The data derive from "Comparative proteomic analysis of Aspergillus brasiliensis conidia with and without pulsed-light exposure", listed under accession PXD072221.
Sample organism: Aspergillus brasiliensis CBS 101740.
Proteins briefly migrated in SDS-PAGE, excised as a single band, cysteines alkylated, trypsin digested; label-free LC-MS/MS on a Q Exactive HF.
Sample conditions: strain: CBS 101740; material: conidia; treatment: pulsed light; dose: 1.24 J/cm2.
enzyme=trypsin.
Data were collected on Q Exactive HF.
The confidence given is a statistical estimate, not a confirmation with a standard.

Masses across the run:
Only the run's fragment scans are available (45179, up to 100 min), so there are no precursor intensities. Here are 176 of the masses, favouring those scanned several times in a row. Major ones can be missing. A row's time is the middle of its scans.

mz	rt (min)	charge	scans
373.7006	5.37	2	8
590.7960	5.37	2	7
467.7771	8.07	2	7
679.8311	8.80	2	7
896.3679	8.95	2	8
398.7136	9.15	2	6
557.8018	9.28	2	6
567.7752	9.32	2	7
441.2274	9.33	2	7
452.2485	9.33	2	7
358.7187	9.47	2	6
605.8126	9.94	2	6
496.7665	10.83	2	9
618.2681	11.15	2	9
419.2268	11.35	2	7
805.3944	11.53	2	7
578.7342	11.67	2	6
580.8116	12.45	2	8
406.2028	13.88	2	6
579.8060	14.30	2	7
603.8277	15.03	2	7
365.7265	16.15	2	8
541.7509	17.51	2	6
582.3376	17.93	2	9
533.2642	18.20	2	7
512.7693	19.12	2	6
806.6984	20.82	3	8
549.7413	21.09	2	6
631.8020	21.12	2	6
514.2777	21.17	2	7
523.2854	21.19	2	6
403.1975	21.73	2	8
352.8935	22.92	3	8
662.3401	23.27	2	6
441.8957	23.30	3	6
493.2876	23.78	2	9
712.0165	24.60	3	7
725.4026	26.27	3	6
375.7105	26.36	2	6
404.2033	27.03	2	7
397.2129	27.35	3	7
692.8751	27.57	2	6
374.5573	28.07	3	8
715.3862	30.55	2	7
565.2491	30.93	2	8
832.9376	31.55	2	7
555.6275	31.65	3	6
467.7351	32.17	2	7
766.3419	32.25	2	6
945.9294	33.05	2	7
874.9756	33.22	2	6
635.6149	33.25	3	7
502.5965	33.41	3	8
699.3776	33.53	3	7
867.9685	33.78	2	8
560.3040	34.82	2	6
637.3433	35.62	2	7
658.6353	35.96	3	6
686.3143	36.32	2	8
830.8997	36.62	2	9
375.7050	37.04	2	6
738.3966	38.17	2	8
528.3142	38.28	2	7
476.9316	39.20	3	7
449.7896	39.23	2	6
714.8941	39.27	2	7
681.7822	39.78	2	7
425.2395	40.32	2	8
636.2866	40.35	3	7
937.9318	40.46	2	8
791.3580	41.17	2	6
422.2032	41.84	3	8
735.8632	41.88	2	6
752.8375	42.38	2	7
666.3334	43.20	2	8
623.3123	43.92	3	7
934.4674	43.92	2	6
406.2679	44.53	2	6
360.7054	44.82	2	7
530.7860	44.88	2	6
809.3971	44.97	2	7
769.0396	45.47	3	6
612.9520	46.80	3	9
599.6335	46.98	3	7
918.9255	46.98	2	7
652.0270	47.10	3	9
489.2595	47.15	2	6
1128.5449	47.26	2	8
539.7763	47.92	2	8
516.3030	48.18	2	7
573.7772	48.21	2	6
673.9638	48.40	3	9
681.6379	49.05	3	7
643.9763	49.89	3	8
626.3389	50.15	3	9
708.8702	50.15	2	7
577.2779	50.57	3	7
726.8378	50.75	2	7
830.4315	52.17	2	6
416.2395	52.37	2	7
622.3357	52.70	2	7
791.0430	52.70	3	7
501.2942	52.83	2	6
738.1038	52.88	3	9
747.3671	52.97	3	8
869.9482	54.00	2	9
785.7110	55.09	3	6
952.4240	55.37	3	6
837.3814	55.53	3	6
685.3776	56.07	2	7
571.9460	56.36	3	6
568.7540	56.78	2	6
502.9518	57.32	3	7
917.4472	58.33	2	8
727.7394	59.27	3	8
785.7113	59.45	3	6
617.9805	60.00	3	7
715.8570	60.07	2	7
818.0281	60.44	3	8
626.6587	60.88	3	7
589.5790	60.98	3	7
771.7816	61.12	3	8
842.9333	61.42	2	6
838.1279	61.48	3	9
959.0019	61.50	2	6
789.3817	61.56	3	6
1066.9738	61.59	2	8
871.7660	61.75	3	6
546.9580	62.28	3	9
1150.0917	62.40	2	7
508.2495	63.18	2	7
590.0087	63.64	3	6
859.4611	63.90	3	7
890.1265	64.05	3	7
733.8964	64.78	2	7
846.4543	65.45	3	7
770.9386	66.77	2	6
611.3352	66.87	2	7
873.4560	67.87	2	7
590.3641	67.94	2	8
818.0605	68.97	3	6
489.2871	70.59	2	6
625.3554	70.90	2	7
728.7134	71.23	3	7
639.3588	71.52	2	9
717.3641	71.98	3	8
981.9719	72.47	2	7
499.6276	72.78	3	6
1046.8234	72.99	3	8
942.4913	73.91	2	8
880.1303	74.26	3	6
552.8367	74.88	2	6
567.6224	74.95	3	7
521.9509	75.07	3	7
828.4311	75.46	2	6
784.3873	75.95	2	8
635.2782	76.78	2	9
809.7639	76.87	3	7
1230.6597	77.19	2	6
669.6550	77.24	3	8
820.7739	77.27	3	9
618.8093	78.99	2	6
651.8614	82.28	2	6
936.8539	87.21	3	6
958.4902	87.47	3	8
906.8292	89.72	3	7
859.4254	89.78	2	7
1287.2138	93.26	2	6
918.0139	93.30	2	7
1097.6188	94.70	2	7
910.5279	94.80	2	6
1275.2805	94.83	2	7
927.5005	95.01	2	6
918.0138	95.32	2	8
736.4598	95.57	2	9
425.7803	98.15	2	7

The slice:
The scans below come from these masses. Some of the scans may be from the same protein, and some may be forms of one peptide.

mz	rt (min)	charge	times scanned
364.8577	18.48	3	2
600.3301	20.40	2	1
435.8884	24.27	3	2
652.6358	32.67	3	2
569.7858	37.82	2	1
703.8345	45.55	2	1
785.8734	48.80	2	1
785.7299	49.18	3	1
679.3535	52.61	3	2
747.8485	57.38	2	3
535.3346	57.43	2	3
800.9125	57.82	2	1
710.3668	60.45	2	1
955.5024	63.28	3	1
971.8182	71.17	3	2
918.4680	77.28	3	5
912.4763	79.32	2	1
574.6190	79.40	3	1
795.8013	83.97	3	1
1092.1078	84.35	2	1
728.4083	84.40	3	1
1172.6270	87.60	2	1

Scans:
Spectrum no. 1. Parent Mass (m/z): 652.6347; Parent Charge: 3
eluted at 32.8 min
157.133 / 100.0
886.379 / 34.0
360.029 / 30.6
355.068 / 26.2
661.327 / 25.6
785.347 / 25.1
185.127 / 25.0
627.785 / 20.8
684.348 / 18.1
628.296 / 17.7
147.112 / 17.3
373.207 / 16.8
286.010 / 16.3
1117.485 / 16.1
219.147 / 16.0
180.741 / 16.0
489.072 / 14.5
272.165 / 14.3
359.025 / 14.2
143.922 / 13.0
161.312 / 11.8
ID: ALSDSVEHFGHDHEFTK
Certainty: good
Protein: Leukotriene A(4) hydrolase (ASPBRDRAFT_200201, A0A1L9U763)
Interpreted peaks: a2 at 157.133 | y15++ at 886.379 | y5 at 661.327 | y13++ at 785.347 | b2 at 185.127 | y10++ at 627.785 | y1 at 147.112 | y9 at 1117.485 | b3 at 272.165

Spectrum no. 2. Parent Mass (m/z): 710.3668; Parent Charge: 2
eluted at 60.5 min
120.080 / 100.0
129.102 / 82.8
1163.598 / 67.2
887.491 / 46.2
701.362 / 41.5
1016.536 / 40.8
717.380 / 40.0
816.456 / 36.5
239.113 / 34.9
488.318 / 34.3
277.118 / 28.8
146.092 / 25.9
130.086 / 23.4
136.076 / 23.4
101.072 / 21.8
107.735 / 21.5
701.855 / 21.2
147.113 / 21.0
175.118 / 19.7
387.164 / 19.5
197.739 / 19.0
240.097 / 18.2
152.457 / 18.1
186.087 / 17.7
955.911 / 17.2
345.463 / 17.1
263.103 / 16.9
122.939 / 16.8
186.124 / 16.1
ID: QQFEAVNDLLSR
Certainty: firm
Protein: PCI domain-containing protein (ASPBRDRAFT_43474, A0A1L9UKM1)
Interpreted peaks: imm F at 120.080 | y10 at 1163.598 | y8 at 887.491 | precursor-H2O++ at 701.362 | y9 at 1016.536 | y6 at 717.380 | y7 at 816.456 | b2-H2O at 239.113 | y4 at 488.318 | int FE at 277.118 | a1 at 101.072 | precursor-NH3++ at 701.855 | y1 at 175.118 | b3-NH3 at 387.164 | b2-NH3 at 240.097

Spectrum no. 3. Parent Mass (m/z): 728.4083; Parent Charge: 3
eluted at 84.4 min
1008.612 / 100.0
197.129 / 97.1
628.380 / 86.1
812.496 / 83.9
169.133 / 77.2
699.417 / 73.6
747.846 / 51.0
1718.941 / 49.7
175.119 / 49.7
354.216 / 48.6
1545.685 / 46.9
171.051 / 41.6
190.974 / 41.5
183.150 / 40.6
ID: STIDFNISSPLPVIASGLPVR
Certainty: good
Protein: Leukotriene A(4) hydrolase (ASPBRDRAFT_200201, A0A1L9U763)
Interpreted peaks: y10 at 1008.612 | int PV at 197.129 | y6 at 628.380 | y8 at 812.496 | int PV-CO at 169.133 | y7 at 699.417 | y1 at 175.119 | y3-NH3 at 354.216

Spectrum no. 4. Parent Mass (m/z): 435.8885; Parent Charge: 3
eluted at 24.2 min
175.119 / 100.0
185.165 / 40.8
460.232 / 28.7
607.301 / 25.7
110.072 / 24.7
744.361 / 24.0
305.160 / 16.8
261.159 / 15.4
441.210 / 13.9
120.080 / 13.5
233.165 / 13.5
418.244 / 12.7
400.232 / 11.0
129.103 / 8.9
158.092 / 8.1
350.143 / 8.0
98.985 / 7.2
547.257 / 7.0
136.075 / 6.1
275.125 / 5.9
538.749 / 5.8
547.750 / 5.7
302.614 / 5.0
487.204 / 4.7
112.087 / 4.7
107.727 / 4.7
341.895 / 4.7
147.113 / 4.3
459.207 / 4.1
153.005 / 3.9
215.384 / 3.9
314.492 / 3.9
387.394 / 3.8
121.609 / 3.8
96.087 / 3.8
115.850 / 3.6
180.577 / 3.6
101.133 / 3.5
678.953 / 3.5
ID: VIPDHHFPGMR
Certainty: firm
Protein: Catalase (ASPBRDRAFT_35995, A0A1L9UYS1)
Interpreted peaks: y1 at 175.119 | a2 at 185.165 | y4 at 460.232 | y5 at 607.301 | imm H at 110.072 | y6 at 744.361 | y7++ at 441.210 | imm F at 120.080 | y1-NH3 at 158.092 | int PDH at 350.143 | y9++ at 547.257 | int HH at 275.125 | int PDHH at 487.204 | imm R-NH3 at 112.087

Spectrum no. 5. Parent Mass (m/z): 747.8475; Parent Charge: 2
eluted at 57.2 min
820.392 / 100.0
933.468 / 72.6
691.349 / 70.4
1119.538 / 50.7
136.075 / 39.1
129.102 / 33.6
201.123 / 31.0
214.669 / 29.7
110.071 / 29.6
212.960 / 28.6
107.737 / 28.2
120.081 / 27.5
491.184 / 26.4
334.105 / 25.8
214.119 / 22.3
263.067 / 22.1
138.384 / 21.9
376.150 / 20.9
ID: DLM[Oxidation]DAIEAGQYPR
Certainty: good
Protein: Catalase (ASPBRDRAFT_35995, A0A1L9UYS1)
Interpreted peaks: y7 at 820.392 | y8 at 933.468 | y6 at 691.349 | y10 at 1119.538 | imm Y at 136.075 | a2 at 201.123 | b4 at 491.184 | int M[Oxidation]DA at 334.105 | int M[Oxidation]D at 263.067 | b3 at 376.150

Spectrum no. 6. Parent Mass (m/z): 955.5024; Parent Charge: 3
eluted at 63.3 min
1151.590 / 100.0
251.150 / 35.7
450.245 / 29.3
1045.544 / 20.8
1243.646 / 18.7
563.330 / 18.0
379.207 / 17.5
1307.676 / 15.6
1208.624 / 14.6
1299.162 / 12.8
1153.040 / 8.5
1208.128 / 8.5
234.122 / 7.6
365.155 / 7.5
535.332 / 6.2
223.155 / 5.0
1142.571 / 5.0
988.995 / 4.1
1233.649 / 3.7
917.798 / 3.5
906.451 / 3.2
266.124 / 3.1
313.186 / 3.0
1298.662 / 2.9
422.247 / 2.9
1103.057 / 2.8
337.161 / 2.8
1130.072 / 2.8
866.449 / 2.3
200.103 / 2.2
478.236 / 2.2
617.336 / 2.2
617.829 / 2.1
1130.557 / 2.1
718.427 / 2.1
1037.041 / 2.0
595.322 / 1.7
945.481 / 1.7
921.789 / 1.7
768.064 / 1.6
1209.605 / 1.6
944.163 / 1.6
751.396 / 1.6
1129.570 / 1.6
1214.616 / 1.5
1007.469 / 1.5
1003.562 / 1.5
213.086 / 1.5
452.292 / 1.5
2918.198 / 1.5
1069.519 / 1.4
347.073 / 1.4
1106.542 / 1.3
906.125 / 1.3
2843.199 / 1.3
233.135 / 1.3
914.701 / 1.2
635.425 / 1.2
ID: LHQAIPDLSSAGVLNDTERETPVFVR
Certainty: good
Protein: Catalase (ASPBRDRAFT_35995, A0A1L9UYS1)
Interpreted peaks: y21++ at 1151.590 | b2 at 251.150 | b4 at 450.245 | y19++ at 1045.544 | y23++ at 1243.646 | b5 at 563.330 | b3 at 379.207 | y24++ at 1307.676 | y22++ isotope at 1208.624 | y24-NH3++ at 1299.162 | y22++ at 1208.128 | a5 at 535.332 | a2 at 223.155 | y21-H2O++ at 1142.571 | y18++ at 988.995 | y10 at 1233.649 | int HQ at 266.124 | int QAI at 313.186 | y24-H2O++ at 1298.662 | a4 at 422.247 | y20++ at 1103.057 | int HQA at 337.161 | y15++ at 866.449 | int QA at 200.103 | y10++ at 617.336 | y6 at 718.427 | y19-NH3++ at 1037.041 | y17++ at 945.481 | y8 at 1003.562 | int PD at 213.086 | b2-H2O at 233.135

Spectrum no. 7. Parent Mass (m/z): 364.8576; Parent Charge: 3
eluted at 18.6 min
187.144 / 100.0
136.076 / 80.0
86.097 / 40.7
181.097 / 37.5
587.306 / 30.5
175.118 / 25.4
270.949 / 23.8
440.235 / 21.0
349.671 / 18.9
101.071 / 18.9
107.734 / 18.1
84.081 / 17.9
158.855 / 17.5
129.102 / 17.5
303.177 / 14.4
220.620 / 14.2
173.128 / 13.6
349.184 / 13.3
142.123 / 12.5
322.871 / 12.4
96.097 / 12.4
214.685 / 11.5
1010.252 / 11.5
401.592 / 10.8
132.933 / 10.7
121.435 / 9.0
ID: TLYQFHQR
Certainty: firm
Protein: Leukotriene A(4) hydrolase (ASPBRDRAFT_200201, A0A1L9U763)
Interpreted peaks: a2 at 187.144 | imm Y at 136.076 | imm L/I at 86.097 | y4 at 587.306 | y1 at 175.118 | y3 at 440.235 | y5-NH3++ at 349.671 | imm Q at 101.071 | y2 at 303.177 | y3++ at 220.620

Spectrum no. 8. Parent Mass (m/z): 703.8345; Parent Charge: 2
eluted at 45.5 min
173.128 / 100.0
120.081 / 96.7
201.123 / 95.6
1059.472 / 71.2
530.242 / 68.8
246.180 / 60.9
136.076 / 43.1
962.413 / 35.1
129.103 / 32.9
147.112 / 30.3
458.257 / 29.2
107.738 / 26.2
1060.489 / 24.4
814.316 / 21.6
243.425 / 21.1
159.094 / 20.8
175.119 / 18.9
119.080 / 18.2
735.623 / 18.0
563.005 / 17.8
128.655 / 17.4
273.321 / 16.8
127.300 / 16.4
ID: SIFPC[Carbamidomethyl]QDTPDVK
Certainty: firm
Protein: Leukotriene A(4) hydrolase (ASPBRDRAFT_200201, A0A1L9U763)
Interpreted peaks: a2 at 173.128 | imm F at 120.081 | b2 at 201.123 | y9 at 1059.472 | y9++ at 530.242 | y2 at 246.180 | y8 at 962.413 | y1-H2O at 129.103 | y1 at 147.112 | y4 at 458.257

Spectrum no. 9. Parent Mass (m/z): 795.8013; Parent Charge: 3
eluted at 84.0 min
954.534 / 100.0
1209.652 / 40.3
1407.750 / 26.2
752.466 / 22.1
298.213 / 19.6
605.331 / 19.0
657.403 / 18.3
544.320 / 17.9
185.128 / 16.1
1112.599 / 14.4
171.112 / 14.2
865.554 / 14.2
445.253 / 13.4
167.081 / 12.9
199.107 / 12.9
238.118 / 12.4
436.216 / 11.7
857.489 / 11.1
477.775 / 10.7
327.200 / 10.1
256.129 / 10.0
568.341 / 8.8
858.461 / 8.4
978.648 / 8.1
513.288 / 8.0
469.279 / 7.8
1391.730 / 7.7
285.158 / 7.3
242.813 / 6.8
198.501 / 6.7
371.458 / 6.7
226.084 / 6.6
ID: ALLLQNVLIPTPSAPAELVAQAR
Certainty: firm
Protein: PCI domain-containing protein (ASPBRDRAFT_43474, A0A1L9UKM1)
Interpreted peaks: y9 at 954.534 | y12 at 1209.652 | y14 at 1407.750 | b7 at 752.466 | b3 at 298.213 | y12++ at 605.331 | y6 at 657.403 | y5 at 544.320 | b2 at 185.128 | y11 at 1112.599 | int VA at 171.112 | b8 at 865.554 | y4 at 445.253 | int PT at 199.107 | int PSA-H2O at 238.118 | y8 at 857.489 | y9++ at 477.775 | int NVL at 327.200 | int PSA at 256.129 | b9 at 978.648 | y10++ at 513.288 | int LLQN at 469.279

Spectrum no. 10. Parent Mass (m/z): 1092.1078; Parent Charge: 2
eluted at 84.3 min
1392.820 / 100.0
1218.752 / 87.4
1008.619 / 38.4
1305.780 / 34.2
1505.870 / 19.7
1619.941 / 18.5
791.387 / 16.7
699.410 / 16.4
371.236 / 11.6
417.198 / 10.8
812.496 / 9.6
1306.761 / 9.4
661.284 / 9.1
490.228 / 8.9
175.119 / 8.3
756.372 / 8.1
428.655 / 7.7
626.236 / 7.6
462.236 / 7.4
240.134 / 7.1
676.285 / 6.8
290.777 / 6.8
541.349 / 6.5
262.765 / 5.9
The same neutral mass as scan 3, in a different charge state and at about the same time. Recurring here: that scan's y1, y7, y8 and y10.
ID: STIDFNISSPLPVIASGLPVR
Certainty: firm
Protein: Leukotriene A(4) hydrolase (ASPBRDRAFT_200201, A0A1L9U763)
Interpreted peaks: y14 at 1392.820 | y12 at 1218.752 | y10 at 1008.619 | y13 at 1305.780 | y16 at 1619.941 | b7 at 791.387 | y7 at 699.410 | y3 at 371.236 | b4 at 417.198 | y8 at 812.496 | b6-NH3 at 661.284 | int IDFN at 490.228 | y1 at 175.119 | int FNIS at 462.236 | y5 at 541.349

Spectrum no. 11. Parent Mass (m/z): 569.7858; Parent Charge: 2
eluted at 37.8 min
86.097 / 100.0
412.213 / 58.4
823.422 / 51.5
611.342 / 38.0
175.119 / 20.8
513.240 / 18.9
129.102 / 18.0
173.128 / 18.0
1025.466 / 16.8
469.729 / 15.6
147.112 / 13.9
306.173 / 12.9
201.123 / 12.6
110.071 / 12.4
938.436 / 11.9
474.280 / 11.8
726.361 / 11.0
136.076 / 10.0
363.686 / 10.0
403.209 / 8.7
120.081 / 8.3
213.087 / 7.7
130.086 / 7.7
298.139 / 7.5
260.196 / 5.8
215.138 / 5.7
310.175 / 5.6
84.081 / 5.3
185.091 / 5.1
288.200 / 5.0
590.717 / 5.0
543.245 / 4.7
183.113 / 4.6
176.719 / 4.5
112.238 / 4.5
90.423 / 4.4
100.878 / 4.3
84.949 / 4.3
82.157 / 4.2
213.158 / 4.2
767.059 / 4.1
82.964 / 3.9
ID: ISDPDHWLR
Certainty: firm
Protein: Catalase (ASPBRDRAFT_35995, A0A1L9UYS1)
Interpreted peaks: imm L/I at 86.097 | y6++ at 412.213 | y6 at 823.422 | y4 at 611.342 | y1 at 175.119 | y8++ at 513.240 | a2 at 173.128 | y8 at 1025.466 | y7++ at 469.729 | y4++ at 306.173 | b2 at 201.123 | imm H at 110.071 | y7 at 938.436 | y3 at 474.280 | y5 at 726.361 | y5++ at 363.686 | y6-H2O++ at 403.209 | int DP at 213.087 | b3-H2O at 298.139 | int DP-CO at 185.091 | y2 at 288.200 | b2-H2O at 183.113

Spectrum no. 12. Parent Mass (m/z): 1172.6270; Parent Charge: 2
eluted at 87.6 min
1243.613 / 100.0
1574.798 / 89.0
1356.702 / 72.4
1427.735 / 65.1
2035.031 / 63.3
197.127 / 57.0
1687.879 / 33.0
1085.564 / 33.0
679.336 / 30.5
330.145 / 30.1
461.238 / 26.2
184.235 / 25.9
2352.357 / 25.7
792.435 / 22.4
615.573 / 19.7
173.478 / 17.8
ID: VPIPSYLFALASGDISEAAIGPR
Certainty: good
Protein: Leukotriene A(4) hydrolase (ASPBRDRAFT_200201, A0A1L9U763)
Interpreted peaks: y13 at 1243.613 | y16 at 1574.798 | y14 at 1356.702 | y15 at 1427.735 | y20 at 2035.031 | b2 at 197.127 | y17 at 1687.879 | y11 at 1085.564 | int PSYLFA at 679.336 | int IPSY at 461.238

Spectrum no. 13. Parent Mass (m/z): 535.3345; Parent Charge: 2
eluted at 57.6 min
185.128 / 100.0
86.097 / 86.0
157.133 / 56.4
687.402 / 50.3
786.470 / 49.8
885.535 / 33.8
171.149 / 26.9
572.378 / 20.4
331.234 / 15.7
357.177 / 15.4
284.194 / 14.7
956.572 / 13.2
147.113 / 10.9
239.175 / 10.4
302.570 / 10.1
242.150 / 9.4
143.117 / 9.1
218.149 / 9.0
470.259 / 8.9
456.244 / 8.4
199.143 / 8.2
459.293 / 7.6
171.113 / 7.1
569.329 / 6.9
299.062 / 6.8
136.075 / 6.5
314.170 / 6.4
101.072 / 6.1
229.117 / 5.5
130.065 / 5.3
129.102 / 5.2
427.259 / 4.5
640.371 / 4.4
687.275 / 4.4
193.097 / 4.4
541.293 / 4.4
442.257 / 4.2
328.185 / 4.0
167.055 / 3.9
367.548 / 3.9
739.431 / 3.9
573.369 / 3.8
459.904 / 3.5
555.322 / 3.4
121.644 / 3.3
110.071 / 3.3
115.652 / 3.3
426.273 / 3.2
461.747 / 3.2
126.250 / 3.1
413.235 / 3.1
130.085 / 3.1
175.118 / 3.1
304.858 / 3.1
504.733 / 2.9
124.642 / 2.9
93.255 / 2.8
ID: LAVVDLQLAK
Certainty: firm
Protein: Catalase (ASPBRDRAFT_35995, A0A1L9UYS1)
Interpreted peaks: b2 at 185.128 | imm L/I at 86.097 | a2 at 157.133 | y6 at 687.402 | y7 at 786.470 | y8 at 885.535 | int VV-CO at 171.149 | y5 at 572.378 | y3 at 331.234 | int DLQ at 357.177 | b3 at 284.194 | y9 at 956.572 | y1 at 147.113 | int LQ at 242.150 | int AV-CO at 143.117 | y2 at 218.149 | int DLQL at 470.259 | int VDLQ at 456.244 | int VV at 199.143 | y4 at 459.293 | int AV at 171.113 | int VVD at 314.170 | imm Q at 101.072 | int DL at 229.117 | y1-H2O at 129.102 | y4-NH3 at 442.257 | int VDL at 328.185 | b7 at 739.431 | int LQLA at 426.273 | y1-NH3 at 130.085

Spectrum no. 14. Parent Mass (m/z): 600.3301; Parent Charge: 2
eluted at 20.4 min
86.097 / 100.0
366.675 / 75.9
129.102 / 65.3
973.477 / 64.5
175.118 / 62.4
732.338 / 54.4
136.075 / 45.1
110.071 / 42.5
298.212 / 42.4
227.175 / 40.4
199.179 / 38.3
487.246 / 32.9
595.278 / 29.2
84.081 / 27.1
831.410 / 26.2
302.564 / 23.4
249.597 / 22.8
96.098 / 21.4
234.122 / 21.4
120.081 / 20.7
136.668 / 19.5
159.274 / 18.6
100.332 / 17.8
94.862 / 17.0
ID: ILAAVHGEAYR
Certainty: firm
Protein: Leukotriene A(4) hydrolase (ASPBRDRAFT_200201, A0A1L9U763)
Interpreted peaks: imm L/I at 86.097 | y6++ at 366.675 | y9 at 973.477 | y1 at 175.118 | y6 at 732.338 | imm Y at 136.075 | imm H at 110.071 | b3 at 298.212 | b2 at 227.175 | a2 at 199.179 | y9++ at 487.246 | y5 at 595.278 | y7 at 831.410

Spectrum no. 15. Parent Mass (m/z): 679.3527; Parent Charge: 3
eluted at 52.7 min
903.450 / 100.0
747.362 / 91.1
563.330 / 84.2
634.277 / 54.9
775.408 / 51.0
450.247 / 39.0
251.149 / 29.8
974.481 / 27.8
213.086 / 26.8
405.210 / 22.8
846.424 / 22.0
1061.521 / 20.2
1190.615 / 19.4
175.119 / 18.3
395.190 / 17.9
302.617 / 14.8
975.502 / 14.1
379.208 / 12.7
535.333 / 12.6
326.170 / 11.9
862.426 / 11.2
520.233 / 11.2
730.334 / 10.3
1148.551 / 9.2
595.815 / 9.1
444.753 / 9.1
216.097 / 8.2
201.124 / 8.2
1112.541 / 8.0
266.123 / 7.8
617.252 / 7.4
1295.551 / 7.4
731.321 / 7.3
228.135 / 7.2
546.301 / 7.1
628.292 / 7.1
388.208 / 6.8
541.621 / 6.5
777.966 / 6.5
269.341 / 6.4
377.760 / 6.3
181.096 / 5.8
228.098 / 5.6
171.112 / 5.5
Relative to scan 6, the neutral mass is about 828.45 Da lighter. Shared peaks include that scan's b2, b3, b4 and b5. Shifted by that mass: that scan's y8 to 175.119 (y1 here), y10 to 405.210 (y3 here).
ID: LHQAIPDLSSAGVLNDTER
Certainty: firm
Protein: Catalase (ASPBRDRAFT_35995, A0A1L9UYS1)
Interpreted peaks: y8 at 903.450 | y6 at 747.362 | b5 at 563.330 | y5 at 634.277 | b7 at 775.408 | b4 at 450.247 | b2 at 251.149 | y9 at 974.481 | int PD at 213.086 | y3 at 405.210 | y7 at 846.424 | y10 at 1061.521 | b12 at 1190.615 | y1 at 175.119 | b3 at 379.208 | a5 at 535.333 | int IPD at 326.170 | y4 at 520.233 | y6-NH3 at 730.334 | y11 at 1148.551 | b12++ at 595.815 | b8++ at 444.753 | int SAG at 216.097 | int LS at 201.124 | int HQ at 266.123 | y5-NH3 at 617.252 | int LN at 228.135 | b5-NH3 at 546.301 | b7++ at 388.208

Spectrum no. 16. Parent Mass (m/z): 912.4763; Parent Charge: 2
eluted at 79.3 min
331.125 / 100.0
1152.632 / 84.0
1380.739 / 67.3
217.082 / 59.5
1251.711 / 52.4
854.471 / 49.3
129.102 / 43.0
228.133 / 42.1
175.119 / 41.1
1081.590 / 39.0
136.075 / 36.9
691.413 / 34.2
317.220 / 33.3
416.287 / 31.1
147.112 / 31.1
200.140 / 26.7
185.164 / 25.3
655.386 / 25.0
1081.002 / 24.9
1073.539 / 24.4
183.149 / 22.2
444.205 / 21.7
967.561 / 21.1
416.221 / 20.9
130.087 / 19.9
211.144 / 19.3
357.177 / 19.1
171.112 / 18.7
ID: SENIEVANLYFQVGLK
Certainty: firm
Protein: Leukotriene A(4) hydrolase (ASPBRDRAFT_200201, A0A1L9U763)
Interpreted peaks: b3 at 331.125 | y10 at 1152.632 | y12 at 1380.739 | b2 at 217.082 | y11 at 1251.711 | y7 at 854.471 | y1-H2O at 129.102 | int NI at 228.133 | y9 at 1081.590 | imm Y at 136.075 | y6 at 691.413 | y3 at 317.220 | y4 at 416.287 | y1 at 147.112 | int NI-CO at 200.140 | b4 at 444.205 | y8 at 967.561 | y1-NH3 at 130.087 | int ENI at 357.177 | int VA at 171.112

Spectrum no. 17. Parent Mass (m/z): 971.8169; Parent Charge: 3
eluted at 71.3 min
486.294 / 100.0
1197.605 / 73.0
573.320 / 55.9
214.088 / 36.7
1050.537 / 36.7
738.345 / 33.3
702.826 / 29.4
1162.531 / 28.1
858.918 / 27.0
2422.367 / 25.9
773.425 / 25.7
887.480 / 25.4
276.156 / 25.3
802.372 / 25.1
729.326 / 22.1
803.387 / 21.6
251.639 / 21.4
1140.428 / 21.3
ID: ALSDKFSEHFNQAQLFYNSLSPIEK
Certainty: good
Protein: Catalase (ASPBRDRAFT_35995, A0A1L9UYS1)
Interpreted peaks: y4 at 486.294 | y10 at 1197.605 | y5 at 573.320 | y9 at 1050.537 | b13++ at 738.345 | b12++ at 702.826 | b10 at 1162.531 | b15++ at 858.918 | y7 at 773.425 | y8 at 887.480 | y2 at 276.156 | b14++ at 802.372

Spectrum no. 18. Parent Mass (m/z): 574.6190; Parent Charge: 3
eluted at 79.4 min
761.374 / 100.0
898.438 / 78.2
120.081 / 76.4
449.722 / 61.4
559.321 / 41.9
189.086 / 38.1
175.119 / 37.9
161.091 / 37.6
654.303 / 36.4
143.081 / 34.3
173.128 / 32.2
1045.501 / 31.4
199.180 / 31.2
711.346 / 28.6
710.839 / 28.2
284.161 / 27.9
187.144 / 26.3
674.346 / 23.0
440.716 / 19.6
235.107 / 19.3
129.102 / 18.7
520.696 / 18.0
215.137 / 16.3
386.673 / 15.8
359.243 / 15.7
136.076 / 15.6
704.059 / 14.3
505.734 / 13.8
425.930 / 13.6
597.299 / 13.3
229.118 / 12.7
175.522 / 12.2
ID: STLLDFFHSDAEALR
Certainty: firm
Protein: Leukotriene A(4) hydrolase (ASPBRDRAFT_200201, A0A1L9U763)
Interpreted peaks: y7 at 761.374 | y8 at 898.438 | imm F at 120.081 | y8++ at 449.722 | y5 at 559.321 | b2 at 189.086 | y1 at 175.119 | a2 at 161.091 | y11++ at 654.303 | y9 at 1045.501 | y12++ isotope at 711.346 | y12++ at 710.839 | b3-H2O at 284.161 | int TL-CO at 187.144 | y6 at 674.346 | y8-H2O++ at 440.716 | int TL at 215.137 | y3 at 359.243 | int LD at 229.118

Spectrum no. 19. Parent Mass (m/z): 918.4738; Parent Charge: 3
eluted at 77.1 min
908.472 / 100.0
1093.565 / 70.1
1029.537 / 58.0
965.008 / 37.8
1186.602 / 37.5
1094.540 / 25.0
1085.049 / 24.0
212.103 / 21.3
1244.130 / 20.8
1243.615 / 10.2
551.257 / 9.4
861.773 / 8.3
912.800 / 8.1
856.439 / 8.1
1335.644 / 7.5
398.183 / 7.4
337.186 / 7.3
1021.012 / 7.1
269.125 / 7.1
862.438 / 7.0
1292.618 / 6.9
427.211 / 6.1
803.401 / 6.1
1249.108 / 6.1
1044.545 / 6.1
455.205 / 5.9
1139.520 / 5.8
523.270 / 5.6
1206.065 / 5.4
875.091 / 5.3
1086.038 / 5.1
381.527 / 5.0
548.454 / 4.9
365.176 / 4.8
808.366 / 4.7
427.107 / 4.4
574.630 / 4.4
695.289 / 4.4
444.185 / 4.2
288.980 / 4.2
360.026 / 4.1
ID: LGPNWQELPINRPVC[Carbamidomethyl]PYMSLVNR
Certainty: good
Protein: Catalase (ASPBRDRAFT_35995, A0A1L9UYS1)
Interpreted peaks: y15++ at 908.472 | y18++ at 1093.565 | y17++ at 1029.537 | y16++ at 965.008 | y19++ at 1186.602 | y18-NH3++ at 1085.049 | int PN at 212.103 | y20++ at 1243.615 | b5-NH3 at 551.257 | y21+++ at 861.773 | precursor-NH3+++ at 912.800 | y11 at 1335.644 | int PNW at 398.183 | y17-NH3++ at 1021.012 | int GPN at 269.125 | y13++ at 803.401 | int GPNW at 455.205 | y9 at 1139.520 | b4-NH3 at 365.176 | b7-NH3 at 808.366 | int WQE at 444.185

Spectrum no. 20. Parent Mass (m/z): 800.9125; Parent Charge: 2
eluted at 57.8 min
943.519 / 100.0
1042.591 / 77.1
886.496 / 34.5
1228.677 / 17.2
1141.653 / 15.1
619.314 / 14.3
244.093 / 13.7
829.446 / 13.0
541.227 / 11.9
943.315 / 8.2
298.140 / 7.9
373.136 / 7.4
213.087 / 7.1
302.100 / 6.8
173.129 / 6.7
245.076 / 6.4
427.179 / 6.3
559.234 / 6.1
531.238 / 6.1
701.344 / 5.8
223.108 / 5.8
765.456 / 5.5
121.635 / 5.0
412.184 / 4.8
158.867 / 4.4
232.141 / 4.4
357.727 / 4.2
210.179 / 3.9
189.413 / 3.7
ID: AGDESVVGPTTELLGR
Certainty: good
Protein: Leukotriene A(4) hydrolase (ASPBRDRAFT_200201, A0A1L9U763)
Interpreted peaks: y9 at 943.519 | y10 at 1042.591 | y8 at 886.496 | y12 at 1228.677 | y11 at 1141.653 | b3 at 244.093 | b6-H2O at 541.227 | b4 at 373.136 | int GDE at 302.100 | int DE at 245.076 | b6 at 559.234 | a6 at 531.238 | y2 at 232.141

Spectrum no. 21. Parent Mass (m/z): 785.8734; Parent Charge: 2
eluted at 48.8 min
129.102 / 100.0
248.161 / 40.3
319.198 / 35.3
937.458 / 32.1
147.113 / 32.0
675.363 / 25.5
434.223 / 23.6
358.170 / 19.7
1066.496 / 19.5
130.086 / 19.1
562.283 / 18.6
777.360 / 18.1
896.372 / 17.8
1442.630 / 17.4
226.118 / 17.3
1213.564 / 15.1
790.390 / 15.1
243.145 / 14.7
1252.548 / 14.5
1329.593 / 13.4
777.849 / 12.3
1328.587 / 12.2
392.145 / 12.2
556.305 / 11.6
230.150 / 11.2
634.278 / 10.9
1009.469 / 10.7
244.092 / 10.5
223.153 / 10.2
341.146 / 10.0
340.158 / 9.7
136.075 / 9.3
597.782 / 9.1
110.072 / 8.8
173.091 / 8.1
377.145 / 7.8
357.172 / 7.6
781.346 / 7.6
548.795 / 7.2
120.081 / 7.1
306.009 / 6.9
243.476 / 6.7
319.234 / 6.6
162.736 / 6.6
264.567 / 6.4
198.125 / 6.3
ID: KNDFEFDIQDATK
Certainty: firm
Protein: Catalase (ASPBRDRAFT_35995, A0A1L9UYS1)
Interpreted peaks: y1-H2O at 129.102 | y2 at 248.161 | y3 at 319.198 | y8 at 937.458 | y1 at 147.113 | y6 at 675.363 | y4 at 434.223 | b3 at 358.170 | y9 at 1066.496 | y1-NH3 at 130.086 | y5 at 562.283 | precursor-NH3++ at 777.360 | b7 at 896.372 | y12 at 1442.630 | b2-NH3 at 226.118 | y10 at 1213.564 | y7 at 790.390 | b2 at 243.145 | b10 at 1252.548 | y11 isotope at 1329.593 | y11 at 1328.587 | int DFE at 392.145 | y2-H2O at 230.150 | b5 at 634.278 | b8 at 1009.469 | int QD at 244.092 | b3-NH3 at 341.146 | b3-H2O at 340.158 | int AT at 173.091 | int NDF at 377.145 | int DIQ at 357.172 | b6 at 781.346 | imm F at 120.081

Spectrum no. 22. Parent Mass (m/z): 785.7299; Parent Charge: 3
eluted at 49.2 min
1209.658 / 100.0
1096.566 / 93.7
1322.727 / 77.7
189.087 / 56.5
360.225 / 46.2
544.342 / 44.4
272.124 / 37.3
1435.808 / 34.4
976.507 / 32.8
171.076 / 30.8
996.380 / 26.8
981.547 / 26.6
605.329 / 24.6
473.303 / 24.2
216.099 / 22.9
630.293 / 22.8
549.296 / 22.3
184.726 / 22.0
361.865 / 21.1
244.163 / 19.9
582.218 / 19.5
ID: STTNGDSQEIILDSNHVAIGGVK
Certainty: good
Protein: Leukotriene A(4) hydrolase (ASPBRDRAFT_200201, A0A1L9U763)
Interpreted peaks: y12 at 1209.658 | y11 at 1096.566 | y13 at 1322.727 | b2 at 189.087 | y4 at 360.225 | y6 at 544.342 | b3-H2O at 272.124 | y14 at 1435.808 | y19++ at 976.507 | b2-H2O at 171.076 | y10 at 981.547 | y12++ at 605.329 | y5 at 473.303 | int TN at 216.099

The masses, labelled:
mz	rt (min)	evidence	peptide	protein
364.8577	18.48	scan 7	TLYQFHQR	Leukotriene A(4) hydrolase (A0A1L9U763)
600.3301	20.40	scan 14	ILAAVHGEAYR	Leukotriene A(4) hydrolase (A0A1L9U763)
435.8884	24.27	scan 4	VIPDHHFPGMR	Catalase (A0A1L9UYS1)
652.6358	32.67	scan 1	ALSDSVEHFGHDHEFTK	Leukotriene A(4) hydrolase (A0A1L9U763)
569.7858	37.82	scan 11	ISDPDHWLR	Catalase (A0A1L9UYS1)
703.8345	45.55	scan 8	SIFPC[Carbamidomethyl]QDTPDVK	Leukotriene A(4) hydrolase (A0A1L9U763)
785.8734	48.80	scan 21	KNDFEFDIQDATK	Catalase (A0A1L9UYS1)
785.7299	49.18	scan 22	STTNGDSQEIILDSNHVAIGGVK	Leukotriene A(4) hydrolase (A0A1L9U763)
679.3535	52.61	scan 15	LHQAIPDLSSAGVLNDTER	Catalase (A0A1L9UYS1)
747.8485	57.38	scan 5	DLM[Oxidation]DAIEAGQYPR	Catalase (A0A1L9UYS1)
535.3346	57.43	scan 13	LAVVDLQLAK	Catalase (A0A1L9UYS1)
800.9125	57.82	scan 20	AGDESVVGPTTELLGR	Leukotriene A(4) hydrolase (A0A1L9U763)
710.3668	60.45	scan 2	QQFEAVNDLLSR	PCI domain-containing protein (A0A1L9UKM1)
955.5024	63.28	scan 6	LHQAIPDLSSAGVLNDTERETPVFVR	Catalase (A0A1L9UYS1)
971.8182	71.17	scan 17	ALSDKFSEHFNQAQLFYNSLSPIEK	Catalase (A0A1L9UYS1)
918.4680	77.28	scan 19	LGPNWQELPINRPVC[Carbamidomethyl]PYMSLVNR	Catalase (A0A1L9UYS1)
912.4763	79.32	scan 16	SENIEVANLYFQVGLK	Leukotriene A(4) hydrolase (A0A1L9U763)
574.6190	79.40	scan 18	STLLDFFHSDAEALR	Leukotriene A(4) hydrolase (A0A1L9U763)
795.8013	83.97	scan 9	ALLLQNVLIPTPSAPAELVAQAR	PCI domain-containing protein (A0A1L9UKM1)
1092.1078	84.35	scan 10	STIDFNISSPLPVIASGLPVR	Leukotriene A(4) hydrolase (A0A1L9U763)
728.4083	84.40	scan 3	STIDFNISSPLPVIASGLPVR	Leukotriene A(4) hydrolase (A0A1L9U763)
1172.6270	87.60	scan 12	VPIPSYLFALASGDISEAAIGPR	Leukotriene A(4) hydrolase (A0A1L9U763)

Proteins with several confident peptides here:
- Scans 1, 3, 7, 8, 10, 12, 14, 16, 18, 20 and 22: 10 peptides of Leukotriene A(4) hydrolase (ASPBRDRAFT_200201, A0A1L9U763). These scans cover residues 94-116, 193-225, 237-267, 379-389, 399-415, 476-490 and 579-610 of its 661 residues.
- Scans 2 and 9: 2 peptides of PCI domain-containing protein (ASPBRDRAFT_43474, A0A1L9UKM1). These scans cover residues 19-30 and 34-56 of its 278 residues.
- Scans 4, 5, 6, 11, 13, 15, 17, 19 and 21: 9 peptides of Catalase (ASPBRDRAFT_35995, A0A1L9UYS1). These scans cover residues 36-44, 91-116, 272-284, 297-309, 374-396, 443-467, 494-503 and 591-601 of its 723 residues.